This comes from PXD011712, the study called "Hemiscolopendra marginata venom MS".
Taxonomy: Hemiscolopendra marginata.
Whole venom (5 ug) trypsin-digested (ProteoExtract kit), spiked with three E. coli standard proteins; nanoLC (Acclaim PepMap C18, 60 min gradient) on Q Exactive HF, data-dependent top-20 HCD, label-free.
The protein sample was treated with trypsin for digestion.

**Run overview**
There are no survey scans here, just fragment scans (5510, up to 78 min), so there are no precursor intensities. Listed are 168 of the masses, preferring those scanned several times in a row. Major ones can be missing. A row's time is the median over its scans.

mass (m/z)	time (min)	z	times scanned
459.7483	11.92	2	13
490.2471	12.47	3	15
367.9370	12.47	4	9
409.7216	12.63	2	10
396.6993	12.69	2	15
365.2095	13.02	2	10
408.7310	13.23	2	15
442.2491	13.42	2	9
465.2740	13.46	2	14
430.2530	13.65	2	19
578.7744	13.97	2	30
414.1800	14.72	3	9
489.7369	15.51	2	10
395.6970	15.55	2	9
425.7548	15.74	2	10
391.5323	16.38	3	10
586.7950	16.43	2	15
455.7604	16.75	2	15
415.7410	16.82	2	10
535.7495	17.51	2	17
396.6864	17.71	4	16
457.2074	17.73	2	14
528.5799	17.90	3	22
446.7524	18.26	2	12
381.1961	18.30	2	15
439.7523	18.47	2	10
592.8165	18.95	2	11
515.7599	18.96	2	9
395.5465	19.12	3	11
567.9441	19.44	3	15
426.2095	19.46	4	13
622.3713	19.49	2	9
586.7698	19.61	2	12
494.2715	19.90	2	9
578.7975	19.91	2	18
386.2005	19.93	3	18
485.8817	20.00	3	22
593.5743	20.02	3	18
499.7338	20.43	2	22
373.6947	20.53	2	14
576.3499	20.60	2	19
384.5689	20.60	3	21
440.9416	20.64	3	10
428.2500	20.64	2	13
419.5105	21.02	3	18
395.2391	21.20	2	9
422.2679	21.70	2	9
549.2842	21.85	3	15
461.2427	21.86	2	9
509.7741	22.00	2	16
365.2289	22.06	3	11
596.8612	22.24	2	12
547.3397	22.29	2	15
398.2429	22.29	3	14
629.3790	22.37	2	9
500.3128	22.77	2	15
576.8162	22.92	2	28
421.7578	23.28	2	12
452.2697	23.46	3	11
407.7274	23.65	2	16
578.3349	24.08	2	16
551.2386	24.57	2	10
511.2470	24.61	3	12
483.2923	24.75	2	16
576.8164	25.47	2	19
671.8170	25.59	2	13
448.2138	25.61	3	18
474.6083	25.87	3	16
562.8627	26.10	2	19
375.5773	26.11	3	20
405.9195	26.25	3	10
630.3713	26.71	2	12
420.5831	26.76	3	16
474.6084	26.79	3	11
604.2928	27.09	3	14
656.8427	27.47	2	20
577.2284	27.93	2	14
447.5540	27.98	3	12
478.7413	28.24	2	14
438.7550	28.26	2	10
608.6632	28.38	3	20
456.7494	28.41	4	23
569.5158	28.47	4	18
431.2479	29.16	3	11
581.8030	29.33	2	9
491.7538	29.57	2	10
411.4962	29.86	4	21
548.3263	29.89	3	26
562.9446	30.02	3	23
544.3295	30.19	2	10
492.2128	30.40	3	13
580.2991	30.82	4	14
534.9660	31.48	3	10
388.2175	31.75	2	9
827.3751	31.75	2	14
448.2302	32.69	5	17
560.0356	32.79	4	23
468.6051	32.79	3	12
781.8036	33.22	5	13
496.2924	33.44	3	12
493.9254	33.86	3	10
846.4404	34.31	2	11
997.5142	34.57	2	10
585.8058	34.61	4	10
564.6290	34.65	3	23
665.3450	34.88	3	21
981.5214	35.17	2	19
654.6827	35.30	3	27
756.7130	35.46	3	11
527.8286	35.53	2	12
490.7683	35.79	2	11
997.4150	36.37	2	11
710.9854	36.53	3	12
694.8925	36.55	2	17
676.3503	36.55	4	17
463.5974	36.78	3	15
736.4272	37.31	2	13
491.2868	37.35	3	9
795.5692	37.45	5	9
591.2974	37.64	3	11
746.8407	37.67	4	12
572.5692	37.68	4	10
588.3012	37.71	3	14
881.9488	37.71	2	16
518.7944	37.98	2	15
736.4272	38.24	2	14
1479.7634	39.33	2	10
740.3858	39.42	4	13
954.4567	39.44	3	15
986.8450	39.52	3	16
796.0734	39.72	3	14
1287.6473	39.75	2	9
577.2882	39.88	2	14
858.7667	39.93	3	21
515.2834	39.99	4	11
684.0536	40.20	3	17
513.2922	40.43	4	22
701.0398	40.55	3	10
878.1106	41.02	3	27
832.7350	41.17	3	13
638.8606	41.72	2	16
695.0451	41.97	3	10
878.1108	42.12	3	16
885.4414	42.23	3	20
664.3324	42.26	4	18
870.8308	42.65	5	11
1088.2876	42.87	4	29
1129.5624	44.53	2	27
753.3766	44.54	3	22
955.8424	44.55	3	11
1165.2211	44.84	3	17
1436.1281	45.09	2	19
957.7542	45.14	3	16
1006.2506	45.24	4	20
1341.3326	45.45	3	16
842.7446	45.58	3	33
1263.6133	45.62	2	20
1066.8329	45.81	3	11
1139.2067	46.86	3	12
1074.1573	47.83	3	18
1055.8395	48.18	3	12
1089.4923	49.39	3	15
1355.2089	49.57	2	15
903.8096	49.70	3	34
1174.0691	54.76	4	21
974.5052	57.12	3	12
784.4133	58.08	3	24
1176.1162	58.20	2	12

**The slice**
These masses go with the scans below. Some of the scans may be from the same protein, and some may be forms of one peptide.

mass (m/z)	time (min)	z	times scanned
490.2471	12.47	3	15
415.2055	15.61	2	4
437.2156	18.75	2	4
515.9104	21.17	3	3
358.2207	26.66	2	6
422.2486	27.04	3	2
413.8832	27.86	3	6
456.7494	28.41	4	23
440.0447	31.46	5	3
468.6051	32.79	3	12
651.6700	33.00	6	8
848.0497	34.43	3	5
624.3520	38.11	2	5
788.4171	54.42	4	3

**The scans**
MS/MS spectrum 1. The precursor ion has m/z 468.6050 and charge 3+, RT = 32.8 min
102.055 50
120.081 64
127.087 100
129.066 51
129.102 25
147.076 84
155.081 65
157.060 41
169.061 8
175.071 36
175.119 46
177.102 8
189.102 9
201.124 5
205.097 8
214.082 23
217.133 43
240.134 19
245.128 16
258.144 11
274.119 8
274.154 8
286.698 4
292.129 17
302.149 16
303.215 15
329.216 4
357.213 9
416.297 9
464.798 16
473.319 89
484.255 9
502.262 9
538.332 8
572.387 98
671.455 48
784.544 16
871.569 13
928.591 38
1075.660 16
Top hit: SSGPFGSLVVGIKR (firm)
Ion assignments: {"immonium F": 120.081, "internal-GP-CO": 127.087, "a2": 147.076, "internal-GP": 155.081, "b2-H2O": 157.060, "b2": 175.071, "y1": 175.119, "internal-FG-CO": 177.102, "internal-SL": 201.124, "internal-FG": 205.097, "b3-H2O": 214.082, "internal-PF-CO": 217.133, "internal-GSL-H2O": 240.134, "internal-PF": 245.128, "internal-GSL": 258.144, "internal-FGS-H2O": 274.119, "y5(2+)": 286.698, "internal-FGS": 292.129, "internal-GPF": 302.149, "y2": 303.215, "internal-GSLV": 357.213, "y3": 416.297, "y9(2+)": 464.798, "y4": 473.319, "internal-PFGSL": 502.262, "y10(2+)": 538.332, "y5": 572.387, "y6": 671.455, "y7": 784.544, "y8": 871.569, "y9": 928.591, "y10": 1075.660}

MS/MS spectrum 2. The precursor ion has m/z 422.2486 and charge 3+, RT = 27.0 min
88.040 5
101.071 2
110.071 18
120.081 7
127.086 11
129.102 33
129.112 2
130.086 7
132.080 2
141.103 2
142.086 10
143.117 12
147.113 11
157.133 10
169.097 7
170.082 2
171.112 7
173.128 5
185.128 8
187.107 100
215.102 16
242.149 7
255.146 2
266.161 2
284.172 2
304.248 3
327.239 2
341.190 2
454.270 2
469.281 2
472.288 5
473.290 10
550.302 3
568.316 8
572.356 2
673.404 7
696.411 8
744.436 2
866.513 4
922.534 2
Top hit: DVLAGLKNIGHK (firm)
Ion assignments: {"a1": 88.040, "immonium H": 110.071, "y1-H2O": 129.102, "y1-NH3": 130.086, "internal-GL-CO": 143.117, "y1": 147.113, "internal-LA-CO": 157.133, "internal-GL": 171.112, "internal-LA": 185.128, "a2": 187.107, "b2": 215.102, "internal-LAG": 242.149, "y2-H2O": 266.161, "y2": 284.172, "y3": 341.190, "y4": 454.270, "y9(2+)": 469.281, "y5": 568.316, "y6": 696.411, "y8": 866.513}

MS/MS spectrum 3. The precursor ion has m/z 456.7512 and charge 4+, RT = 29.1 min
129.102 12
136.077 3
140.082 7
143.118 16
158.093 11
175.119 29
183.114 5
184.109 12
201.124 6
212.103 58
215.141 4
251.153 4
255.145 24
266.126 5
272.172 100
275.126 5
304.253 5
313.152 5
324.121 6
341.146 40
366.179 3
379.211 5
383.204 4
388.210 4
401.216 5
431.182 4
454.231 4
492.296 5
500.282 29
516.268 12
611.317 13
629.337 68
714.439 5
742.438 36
Top hit: LHHQLIPNEIEVEPR (firm)
Ion assignments: {"y1-NH3": 158.093, "y1": 175.119, "internal-PN-CO": 184.109, "internal-PN": 212.103, "b2": 251.153, "y2-NH3": 255.145, "internal-HQ": 266.126, "y2": 272.172, "internal-HH": 275.126, "internal-PNE": 341.146, "internal-HQL": 379.211, "y3-H2O": 383.204, "b3": 388.210, "y3": 401.216, "internal-IPNE": 454.231, "internal-HQLI": 492.296, "y4": 500.282, "b4": 516.268, "y5-H2O": 611.317, "a6": 714.439, "b6": 742.438}

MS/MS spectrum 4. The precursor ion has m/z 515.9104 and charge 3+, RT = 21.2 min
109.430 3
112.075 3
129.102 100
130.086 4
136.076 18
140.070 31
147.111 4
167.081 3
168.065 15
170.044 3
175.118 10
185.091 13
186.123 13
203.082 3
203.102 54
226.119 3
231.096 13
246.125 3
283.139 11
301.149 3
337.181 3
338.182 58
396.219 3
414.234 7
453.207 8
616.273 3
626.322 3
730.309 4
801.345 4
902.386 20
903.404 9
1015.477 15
Top hit: TEDGKLTANYDYR (firm)
Ion assignments: {"immonium Y": 136.076, "y1": 175.118, "internal-GK": 186.123, "a2": 203.102, "b2": 231.096, "internal-DGK": 301.149, "y2": 338.182, "internal-DGKL": 414.234, "y3": 453.207, "y4": 616.273, "b6-H2O": 626.322, "y5": 730.309, "y6": 801.345, "y7": 902.386, "y8": 1015.477}

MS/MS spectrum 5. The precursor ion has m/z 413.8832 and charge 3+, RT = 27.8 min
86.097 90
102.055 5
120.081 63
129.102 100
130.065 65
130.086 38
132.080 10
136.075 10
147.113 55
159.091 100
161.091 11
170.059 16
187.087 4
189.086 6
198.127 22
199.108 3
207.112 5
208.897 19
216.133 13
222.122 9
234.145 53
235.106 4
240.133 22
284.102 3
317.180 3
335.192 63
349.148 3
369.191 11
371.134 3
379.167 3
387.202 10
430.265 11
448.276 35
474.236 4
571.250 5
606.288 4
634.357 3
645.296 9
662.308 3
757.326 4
Top hit: EKFSNWLTSK (firm)
Ion assignments: {"immonium L/I": 86.097, "a1": 102.055, "immonium F": 120.081, "y1-H2O": 129.102, "y1-NH3": 130.086, "y1": 147.113, "immonium W": 159.091, "internal-TS-CO": 161.091, "internal-TS": 189.086, "internal-FS-CO": 207.112, "y2-H2O": 216.133, "y2": 234.145, "internal-FS": 235.106, "b2-H2O": 240.133, "y3-H2O": 317.180, "y3": 335.192, "internal-FSN": 349.148, "b3-H2O": 387.202, "y4-H2O": 430.265, "y4": 448.276, "b4-H2O": 474.236, "b5": 606.288, "y5": 634.357}

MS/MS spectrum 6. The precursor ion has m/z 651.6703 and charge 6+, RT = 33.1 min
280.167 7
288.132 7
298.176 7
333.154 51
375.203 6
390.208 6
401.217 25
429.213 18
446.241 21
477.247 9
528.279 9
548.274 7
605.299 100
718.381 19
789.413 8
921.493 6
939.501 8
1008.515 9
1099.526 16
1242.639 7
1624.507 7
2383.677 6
Top hit: ANFIRPGKRPQSSTC[Carbamidomethyl]PSIFVNEKGDVVMAIGASGGTR (tentative)
Ion assignments: {"internal-PSI-H2O": 280.167, "internal-PSI": 298.176, "b3": 333.154, "internal-NFI": 375.203, "y4": 390.208, "b4-NH3": 429.213, "b4": 446.241, "y5": 477.247, "y6": 548.274, "y7": 605.299, "y8": 718.381, "y9": 789.413}

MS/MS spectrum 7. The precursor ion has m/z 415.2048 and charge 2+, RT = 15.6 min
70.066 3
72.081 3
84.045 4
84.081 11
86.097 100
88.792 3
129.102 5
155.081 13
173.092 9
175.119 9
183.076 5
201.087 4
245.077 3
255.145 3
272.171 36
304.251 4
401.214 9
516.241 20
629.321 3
Top hit: EAIDEPR (firm)
Ion assignments: {"immonium P": 70.066, "immonium E-H2O": 84.045, "immonium L/I": 86.097, "a2": 173.092, "y1": 175.119, "b2-H2O": 183.076, "b2": 201.087, "internal-DE": 245.077, "y2-NH3": 255.145, "y2": 272.171, "y3": 401.214, "y4": 516.241, "y5": 629.321}

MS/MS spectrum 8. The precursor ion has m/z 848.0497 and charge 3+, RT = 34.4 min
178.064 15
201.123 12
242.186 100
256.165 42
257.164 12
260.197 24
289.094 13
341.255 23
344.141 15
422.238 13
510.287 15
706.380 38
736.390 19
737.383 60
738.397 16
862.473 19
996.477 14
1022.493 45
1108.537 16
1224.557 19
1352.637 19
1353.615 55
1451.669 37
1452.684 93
Top hit: C[Carbamidomethyl]QKLDTC[Carbamidomethyl]EEDQIC[Carbamidomethyl]GVGNLFQK (good)
Ion assignments: {"b2": 289.094, "y3": 422.238, "y6": 706.380, "y8": 862.473, "y9": 1022.493}

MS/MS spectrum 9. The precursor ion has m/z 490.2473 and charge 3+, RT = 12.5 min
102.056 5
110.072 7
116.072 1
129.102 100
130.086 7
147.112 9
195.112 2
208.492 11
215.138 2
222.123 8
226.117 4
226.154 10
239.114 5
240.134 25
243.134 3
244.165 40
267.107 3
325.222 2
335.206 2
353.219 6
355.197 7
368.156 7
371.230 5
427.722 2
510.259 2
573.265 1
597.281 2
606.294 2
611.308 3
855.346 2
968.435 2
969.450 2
Top hit: EKIEDDKTHEPK (firm)
Ion assignments: {"a1": 102.056, "immonium H": 110.072, "y1-H2O": 129.102, "y1-NH3": 130.086, "y1": 147.112, "internal-IE-CO": 215.138, "y2-H2O": 226.154, "internal-TH": 239.114, "b2-H2O": 240.134, "internal-IE": 243.134, "y2": 244.165, "internal-HE": 267.107, "b3-H2O": 353.219, "y3-H2O": 355.197, "internal-THE": 368.156, "b3": 371.230, "y7(2+)": 427.722, "y4": 510.259, "b5-H2O": 597.281, "y10(2+)": 606.294, "y5": 611.308, "y8": 969.450}

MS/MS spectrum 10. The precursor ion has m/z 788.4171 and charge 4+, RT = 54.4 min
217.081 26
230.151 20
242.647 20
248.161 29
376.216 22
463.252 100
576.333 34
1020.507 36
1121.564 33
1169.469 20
Top hit: TKLGDERFVDLAEIISELTSEEVISQTK (good)
Ion assignments: {"internal-SE": 217.081, "b2": 230.151, "y2": 248.161, "y3": 376.216, "y4": 463.252, "y5": 576.333, "y9": 1020.507, "y10": 1121.564}

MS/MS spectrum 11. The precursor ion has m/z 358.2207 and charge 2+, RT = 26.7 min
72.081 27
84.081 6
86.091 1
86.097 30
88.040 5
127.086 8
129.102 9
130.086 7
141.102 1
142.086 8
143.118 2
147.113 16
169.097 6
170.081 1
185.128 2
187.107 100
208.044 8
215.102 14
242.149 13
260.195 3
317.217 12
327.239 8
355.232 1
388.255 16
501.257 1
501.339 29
Compared with scan 2, the neutral mass is about 549.30 Da lighter. The peaks in common include that scan's b2 and y1. Shifted by that mass: that scan's y8 to 317.217 (y3 here).
Top hit: DVLAGLK (firm)
Ion assignments: {"immonium V": 72.081, "immonium K-NH3": 84.081, "immonium L/I": 86.097, "a1": 88.040, "y1-H2O": 129.102, "y1-NH3": 130.086, "y1": 147.113, "internal-LA": 185.128, "a2": 187.107, "b2": 215.102, "internal-LAG": 242.149, "y2": 260.195, "y3": 317.217, "internal-LAGL": 355.232, "y4": 388.255, "y5": 501.339}

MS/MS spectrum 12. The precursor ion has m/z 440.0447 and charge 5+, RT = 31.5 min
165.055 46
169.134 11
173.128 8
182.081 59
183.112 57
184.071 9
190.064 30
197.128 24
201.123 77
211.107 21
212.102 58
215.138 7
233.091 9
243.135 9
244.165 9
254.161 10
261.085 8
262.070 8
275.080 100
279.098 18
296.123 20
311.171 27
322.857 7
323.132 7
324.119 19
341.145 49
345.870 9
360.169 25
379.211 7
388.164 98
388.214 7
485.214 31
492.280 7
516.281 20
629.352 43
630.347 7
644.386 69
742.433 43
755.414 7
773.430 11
Compared with scan 3, the neutral mass is about 372.21 Da heavier. The peaks in common include scan 3's b3 and b6. Moved by the same mass: that scan's y2 to 644.386 (y5 here), y3 to 773.430 (y6 here).
Top hit: LHHQLIPNEIEVEPRFPK (good)
Ion assignments: {"y2": 244.165, "b3": 388.214, "b5": 629.352, "y5": 644.386, "b6": 742.433, "y6-H2O": 755.414, "y6": 773.430}

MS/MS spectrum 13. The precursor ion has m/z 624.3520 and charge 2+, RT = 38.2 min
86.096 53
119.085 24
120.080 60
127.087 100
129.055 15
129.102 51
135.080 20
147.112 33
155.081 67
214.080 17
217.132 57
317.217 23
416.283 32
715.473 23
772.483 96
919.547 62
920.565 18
Against scan 1, the neutral mass is about 156.10 Da lighter. Shifted by that mass: scan 1's y2 to 147.112 (y1 here), y4 to 317.217 (y3 here), y5 to 416.283 (y4 here), y8 to 715.473 (y7 here), y9 to 772.483 (y8 here).
Top hit: SSGPFGSLVVGIK (firm)
Ion assignments: {"immonium L/I": 86.096, "immonium F": 120.080, "internal-GP-CO": 127.087, "y1-H2O": 129.102, "y1": 147.112, "internal-GP": 155.081, "b3-H2O": 214.080, "y3": 317.217, "y4": 416.283, "y7": 715.473, "y8": 772.483, "y9": 919.547}

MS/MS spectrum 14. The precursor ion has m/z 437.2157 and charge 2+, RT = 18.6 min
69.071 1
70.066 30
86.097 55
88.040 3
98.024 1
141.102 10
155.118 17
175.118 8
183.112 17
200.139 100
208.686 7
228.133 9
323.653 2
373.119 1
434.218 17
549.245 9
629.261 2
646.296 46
Top hit: no peptide assigned

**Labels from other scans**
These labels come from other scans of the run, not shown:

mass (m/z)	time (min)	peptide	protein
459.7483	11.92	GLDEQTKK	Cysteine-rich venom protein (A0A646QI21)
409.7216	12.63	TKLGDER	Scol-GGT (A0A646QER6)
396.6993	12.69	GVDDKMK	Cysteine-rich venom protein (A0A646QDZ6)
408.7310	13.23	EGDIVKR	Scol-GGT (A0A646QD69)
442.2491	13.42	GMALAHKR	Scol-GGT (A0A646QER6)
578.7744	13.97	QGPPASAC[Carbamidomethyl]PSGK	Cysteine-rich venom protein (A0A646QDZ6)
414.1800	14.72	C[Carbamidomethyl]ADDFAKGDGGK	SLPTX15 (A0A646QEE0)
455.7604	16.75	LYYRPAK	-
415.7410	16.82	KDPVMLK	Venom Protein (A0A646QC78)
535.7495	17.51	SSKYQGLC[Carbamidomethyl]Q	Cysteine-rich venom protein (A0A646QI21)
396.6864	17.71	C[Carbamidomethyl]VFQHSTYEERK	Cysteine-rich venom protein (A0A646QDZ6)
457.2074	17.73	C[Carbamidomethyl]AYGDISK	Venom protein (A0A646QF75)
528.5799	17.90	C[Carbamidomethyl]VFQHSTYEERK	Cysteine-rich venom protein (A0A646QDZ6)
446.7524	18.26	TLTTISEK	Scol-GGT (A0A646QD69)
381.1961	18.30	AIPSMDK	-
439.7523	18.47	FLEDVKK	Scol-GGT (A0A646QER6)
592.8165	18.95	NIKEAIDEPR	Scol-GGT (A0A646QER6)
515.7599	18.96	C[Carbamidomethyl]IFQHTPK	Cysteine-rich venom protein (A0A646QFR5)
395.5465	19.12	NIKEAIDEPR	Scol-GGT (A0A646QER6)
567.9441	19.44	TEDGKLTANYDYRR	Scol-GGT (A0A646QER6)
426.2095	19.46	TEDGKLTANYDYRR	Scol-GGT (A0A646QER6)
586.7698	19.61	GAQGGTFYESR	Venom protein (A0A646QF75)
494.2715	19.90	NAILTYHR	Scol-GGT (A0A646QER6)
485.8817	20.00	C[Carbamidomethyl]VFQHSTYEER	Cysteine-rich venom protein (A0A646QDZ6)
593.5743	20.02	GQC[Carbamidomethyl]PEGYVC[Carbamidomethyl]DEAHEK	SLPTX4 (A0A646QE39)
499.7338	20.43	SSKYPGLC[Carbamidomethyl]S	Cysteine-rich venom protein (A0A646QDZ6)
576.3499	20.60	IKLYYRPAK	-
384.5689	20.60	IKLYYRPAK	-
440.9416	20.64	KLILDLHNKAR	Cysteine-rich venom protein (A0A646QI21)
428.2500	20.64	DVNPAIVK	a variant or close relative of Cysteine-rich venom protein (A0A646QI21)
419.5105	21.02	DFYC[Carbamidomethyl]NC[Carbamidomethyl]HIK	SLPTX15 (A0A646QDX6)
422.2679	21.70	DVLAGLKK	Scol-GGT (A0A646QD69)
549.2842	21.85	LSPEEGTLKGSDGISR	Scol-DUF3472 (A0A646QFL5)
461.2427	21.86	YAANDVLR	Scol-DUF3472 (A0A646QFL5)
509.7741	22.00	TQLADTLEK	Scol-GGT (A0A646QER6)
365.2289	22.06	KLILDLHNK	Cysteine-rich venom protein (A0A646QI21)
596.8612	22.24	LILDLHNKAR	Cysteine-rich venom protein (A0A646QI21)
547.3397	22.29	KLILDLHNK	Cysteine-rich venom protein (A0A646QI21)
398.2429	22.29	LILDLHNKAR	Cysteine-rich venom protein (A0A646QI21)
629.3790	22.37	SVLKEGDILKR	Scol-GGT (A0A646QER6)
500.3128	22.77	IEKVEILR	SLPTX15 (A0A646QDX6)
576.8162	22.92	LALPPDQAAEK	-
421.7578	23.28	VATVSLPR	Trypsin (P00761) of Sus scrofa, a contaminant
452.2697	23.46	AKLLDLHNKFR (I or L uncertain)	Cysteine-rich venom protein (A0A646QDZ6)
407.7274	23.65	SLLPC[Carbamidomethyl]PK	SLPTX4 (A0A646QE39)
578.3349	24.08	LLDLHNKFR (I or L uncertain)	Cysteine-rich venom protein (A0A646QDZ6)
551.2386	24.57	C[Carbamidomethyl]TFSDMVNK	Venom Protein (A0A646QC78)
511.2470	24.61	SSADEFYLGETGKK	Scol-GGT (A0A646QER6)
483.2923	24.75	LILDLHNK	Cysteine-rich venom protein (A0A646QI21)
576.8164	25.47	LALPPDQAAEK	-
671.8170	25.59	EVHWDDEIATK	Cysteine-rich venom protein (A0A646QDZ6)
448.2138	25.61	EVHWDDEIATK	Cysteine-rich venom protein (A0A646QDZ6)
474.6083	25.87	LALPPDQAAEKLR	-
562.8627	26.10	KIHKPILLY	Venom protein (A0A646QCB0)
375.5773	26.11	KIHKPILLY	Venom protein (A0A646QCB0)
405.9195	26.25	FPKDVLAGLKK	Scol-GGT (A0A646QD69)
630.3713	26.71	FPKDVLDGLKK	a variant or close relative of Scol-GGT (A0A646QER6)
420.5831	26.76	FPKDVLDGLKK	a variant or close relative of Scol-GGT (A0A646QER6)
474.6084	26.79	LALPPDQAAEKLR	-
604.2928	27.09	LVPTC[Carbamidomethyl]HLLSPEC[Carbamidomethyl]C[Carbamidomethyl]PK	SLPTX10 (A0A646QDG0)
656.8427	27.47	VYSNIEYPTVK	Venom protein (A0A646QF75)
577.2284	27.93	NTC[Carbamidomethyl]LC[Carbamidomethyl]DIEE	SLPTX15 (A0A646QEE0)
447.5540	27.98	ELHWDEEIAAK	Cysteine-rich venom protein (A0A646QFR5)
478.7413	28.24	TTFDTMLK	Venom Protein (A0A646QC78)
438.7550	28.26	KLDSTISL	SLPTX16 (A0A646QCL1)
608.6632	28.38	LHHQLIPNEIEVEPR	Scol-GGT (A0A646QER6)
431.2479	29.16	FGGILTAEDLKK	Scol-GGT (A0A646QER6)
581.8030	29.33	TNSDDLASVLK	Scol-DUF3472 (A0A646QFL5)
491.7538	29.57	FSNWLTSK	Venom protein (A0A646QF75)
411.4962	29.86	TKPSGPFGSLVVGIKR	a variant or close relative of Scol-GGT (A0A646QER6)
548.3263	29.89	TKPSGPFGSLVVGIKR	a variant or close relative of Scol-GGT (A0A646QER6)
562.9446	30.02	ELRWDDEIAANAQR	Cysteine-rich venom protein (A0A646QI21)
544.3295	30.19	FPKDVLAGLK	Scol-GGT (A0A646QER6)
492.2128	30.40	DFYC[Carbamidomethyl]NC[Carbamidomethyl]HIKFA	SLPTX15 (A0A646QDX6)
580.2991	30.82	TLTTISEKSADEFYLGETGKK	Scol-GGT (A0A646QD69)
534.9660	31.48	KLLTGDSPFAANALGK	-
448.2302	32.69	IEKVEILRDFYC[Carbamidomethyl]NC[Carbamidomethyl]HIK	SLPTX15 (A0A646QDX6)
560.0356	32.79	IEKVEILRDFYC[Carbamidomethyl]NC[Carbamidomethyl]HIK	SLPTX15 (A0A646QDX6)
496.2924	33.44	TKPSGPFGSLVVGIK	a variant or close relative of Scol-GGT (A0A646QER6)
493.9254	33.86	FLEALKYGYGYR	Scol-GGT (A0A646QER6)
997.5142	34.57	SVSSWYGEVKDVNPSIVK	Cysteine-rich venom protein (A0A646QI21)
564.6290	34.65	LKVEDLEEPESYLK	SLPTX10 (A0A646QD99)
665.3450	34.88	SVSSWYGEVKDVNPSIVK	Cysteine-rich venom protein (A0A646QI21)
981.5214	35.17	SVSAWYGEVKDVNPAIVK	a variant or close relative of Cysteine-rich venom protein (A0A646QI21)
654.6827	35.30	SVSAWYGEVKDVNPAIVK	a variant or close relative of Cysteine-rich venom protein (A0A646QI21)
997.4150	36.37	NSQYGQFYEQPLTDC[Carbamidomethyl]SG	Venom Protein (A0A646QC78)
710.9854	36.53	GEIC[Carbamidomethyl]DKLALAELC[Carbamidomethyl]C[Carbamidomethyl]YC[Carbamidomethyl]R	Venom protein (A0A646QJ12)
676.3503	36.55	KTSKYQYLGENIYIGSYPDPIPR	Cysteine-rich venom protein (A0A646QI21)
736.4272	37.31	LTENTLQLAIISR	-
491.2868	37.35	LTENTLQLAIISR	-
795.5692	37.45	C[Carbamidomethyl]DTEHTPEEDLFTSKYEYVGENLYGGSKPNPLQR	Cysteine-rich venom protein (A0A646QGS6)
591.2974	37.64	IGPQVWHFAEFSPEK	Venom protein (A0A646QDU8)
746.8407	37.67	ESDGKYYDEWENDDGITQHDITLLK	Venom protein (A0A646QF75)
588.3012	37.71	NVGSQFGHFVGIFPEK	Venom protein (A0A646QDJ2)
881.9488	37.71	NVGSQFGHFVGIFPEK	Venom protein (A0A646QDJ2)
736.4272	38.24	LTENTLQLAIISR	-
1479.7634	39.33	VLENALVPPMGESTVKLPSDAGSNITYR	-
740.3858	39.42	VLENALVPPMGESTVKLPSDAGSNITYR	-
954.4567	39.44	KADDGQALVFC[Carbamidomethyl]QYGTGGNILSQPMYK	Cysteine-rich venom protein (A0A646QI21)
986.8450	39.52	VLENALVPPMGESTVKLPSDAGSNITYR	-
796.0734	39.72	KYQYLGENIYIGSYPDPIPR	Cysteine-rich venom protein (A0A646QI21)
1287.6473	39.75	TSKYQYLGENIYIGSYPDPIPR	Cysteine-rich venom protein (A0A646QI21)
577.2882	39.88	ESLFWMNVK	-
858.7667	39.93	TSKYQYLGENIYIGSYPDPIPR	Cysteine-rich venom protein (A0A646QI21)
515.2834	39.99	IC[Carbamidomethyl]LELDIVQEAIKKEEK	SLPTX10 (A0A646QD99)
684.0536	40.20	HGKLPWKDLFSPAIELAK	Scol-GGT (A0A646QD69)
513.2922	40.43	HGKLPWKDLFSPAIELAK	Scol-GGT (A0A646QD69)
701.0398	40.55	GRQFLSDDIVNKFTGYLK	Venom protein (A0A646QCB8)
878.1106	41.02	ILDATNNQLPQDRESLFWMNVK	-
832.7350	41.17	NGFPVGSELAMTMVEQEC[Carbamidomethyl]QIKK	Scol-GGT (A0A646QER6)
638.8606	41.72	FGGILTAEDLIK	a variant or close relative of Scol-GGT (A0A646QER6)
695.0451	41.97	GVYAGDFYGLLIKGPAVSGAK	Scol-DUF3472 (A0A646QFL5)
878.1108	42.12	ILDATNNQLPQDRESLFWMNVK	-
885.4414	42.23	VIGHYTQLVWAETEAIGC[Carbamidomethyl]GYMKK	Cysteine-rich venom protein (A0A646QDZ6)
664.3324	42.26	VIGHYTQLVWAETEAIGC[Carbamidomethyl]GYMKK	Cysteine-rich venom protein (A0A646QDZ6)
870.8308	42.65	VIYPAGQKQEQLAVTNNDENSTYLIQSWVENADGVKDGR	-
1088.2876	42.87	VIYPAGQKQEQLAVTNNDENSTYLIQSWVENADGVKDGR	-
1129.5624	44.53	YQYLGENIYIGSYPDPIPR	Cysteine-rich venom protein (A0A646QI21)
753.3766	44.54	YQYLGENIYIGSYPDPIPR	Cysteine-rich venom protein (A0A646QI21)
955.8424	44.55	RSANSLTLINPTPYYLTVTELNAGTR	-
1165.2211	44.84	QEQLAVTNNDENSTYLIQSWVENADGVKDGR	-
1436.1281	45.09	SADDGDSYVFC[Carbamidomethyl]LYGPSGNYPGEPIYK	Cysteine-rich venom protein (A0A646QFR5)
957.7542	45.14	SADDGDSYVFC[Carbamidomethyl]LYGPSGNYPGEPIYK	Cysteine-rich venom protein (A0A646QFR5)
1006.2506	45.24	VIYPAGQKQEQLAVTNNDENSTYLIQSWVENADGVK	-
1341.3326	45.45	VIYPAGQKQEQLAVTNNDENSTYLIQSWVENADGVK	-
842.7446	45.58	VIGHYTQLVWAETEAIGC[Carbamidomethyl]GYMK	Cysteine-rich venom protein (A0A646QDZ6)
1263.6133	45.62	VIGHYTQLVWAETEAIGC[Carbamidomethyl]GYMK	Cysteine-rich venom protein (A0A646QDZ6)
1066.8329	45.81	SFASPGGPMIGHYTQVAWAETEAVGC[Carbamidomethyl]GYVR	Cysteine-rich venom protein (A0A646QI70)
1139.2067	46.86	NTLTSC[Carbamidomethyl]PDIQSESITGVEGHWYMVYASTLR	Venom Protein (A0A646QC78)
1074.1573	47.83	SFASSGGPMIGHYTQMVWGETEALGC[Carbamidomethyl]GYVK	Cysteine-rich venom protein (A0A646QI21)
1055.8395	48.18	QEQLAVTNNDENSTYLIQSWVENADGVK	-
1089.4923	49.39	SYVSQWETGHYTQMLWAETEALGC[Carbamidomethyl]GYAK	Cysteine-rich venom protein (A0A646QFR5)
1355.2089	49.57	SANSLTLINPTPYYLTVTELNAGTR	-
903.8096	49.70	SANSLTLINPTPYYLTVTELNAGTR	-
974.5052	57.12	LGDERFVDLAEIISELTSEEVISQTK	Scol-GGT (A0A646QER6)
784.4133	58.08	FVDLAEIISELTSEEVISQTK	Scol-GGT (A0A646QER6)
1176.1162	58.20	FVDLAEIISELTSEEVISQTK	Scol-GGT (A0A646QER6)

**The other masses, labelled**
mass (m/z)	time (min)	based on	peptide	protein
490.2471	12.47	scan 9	EKIEDDKTHEPK	Scol-GGT (A0A646QER6)
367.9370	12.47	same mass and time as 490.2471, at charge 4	EKIEDDKTHEPK	Scol-GGT (A0A646QER6)
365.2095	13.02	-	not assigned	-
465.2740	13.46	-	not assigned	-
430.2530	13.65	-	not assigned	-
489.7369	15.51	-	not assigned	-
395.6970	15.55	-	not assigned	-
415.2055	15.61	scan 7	EAIDEPR	Scol-GGT (A0A646QER6)
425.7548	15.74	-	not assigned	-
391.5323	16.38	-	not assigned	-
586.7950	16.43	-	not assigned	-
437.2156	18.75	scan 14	not assigned	-
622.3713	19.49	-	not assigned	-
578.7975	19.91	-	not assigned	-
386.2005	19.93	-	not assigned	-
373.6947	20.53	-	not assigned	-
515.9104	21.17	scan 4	TEDGKLTANYDYR	Scol-GGT (A0A646QER6)
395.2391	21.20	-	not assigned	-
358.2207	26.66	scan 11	DVLAGLK	Scol-GGT (A0A646QER6)
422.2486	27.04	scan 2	DVLAGLKNIGHK	Scol-GGT (A0A646QER6)
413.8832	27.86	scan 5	EKFSNWLTSK	Venom protein (A0A646QF75)
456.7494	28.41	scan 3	LHHQLIPNEIEVEPR	Scol-GGT (A0A646QER6)
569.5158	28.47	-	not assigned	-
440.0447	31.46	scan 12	LHHQLIPNEIEVEPRFPK	Scol-GGT (A0A646QER6)
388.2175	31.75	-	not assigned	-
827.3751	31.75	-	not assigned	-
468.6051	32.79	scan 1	SSGPFGSLVVGIKR	Scol-GGT (A0A646QER6)
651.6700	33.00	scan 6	ANFIRPGKRPQSSTC[Carbamidomethyl]PSIFVNEKGDVVMAIGASGGTR (uncertain)	Scol-GGT (A0A646QER6), if the peptide is right
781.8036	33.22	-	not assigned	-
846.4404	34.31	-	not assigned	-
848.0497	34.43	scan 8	C[Carbamidomethyl]QKLDTC[Carbamidomethyl]EEDQIC[Carbamidomethyl]GVGNLFQK	SLPTX11 (A0A646QE15)
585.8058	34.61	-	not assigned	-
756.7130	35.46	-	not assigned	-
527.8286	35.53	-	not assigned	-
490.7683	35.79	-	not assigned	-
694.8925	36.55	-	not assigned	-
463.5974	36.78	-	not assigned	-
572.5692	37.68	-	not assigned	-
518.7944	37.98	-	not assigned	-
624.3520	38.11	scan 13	SSGPFGSLVVGIK	Scol-GGT (A0A646QER6)
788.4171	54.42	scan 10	TKLGDERFVDLAEIISELTSEEVISQTK	Scol-GGT (A0A646QER6)
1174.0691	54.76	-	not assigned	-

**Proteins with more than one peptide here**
- Scans 1, 2, 3, 4, 7, 9, 10, 11, 12 and 13: 10 peptides of Scol-GGT (A0A646QER6, Hemiscolopendra marginata). These scans cover residues 331-370, 499-535 and 538-564 of its 573 residues. Scan 6 may belong here too.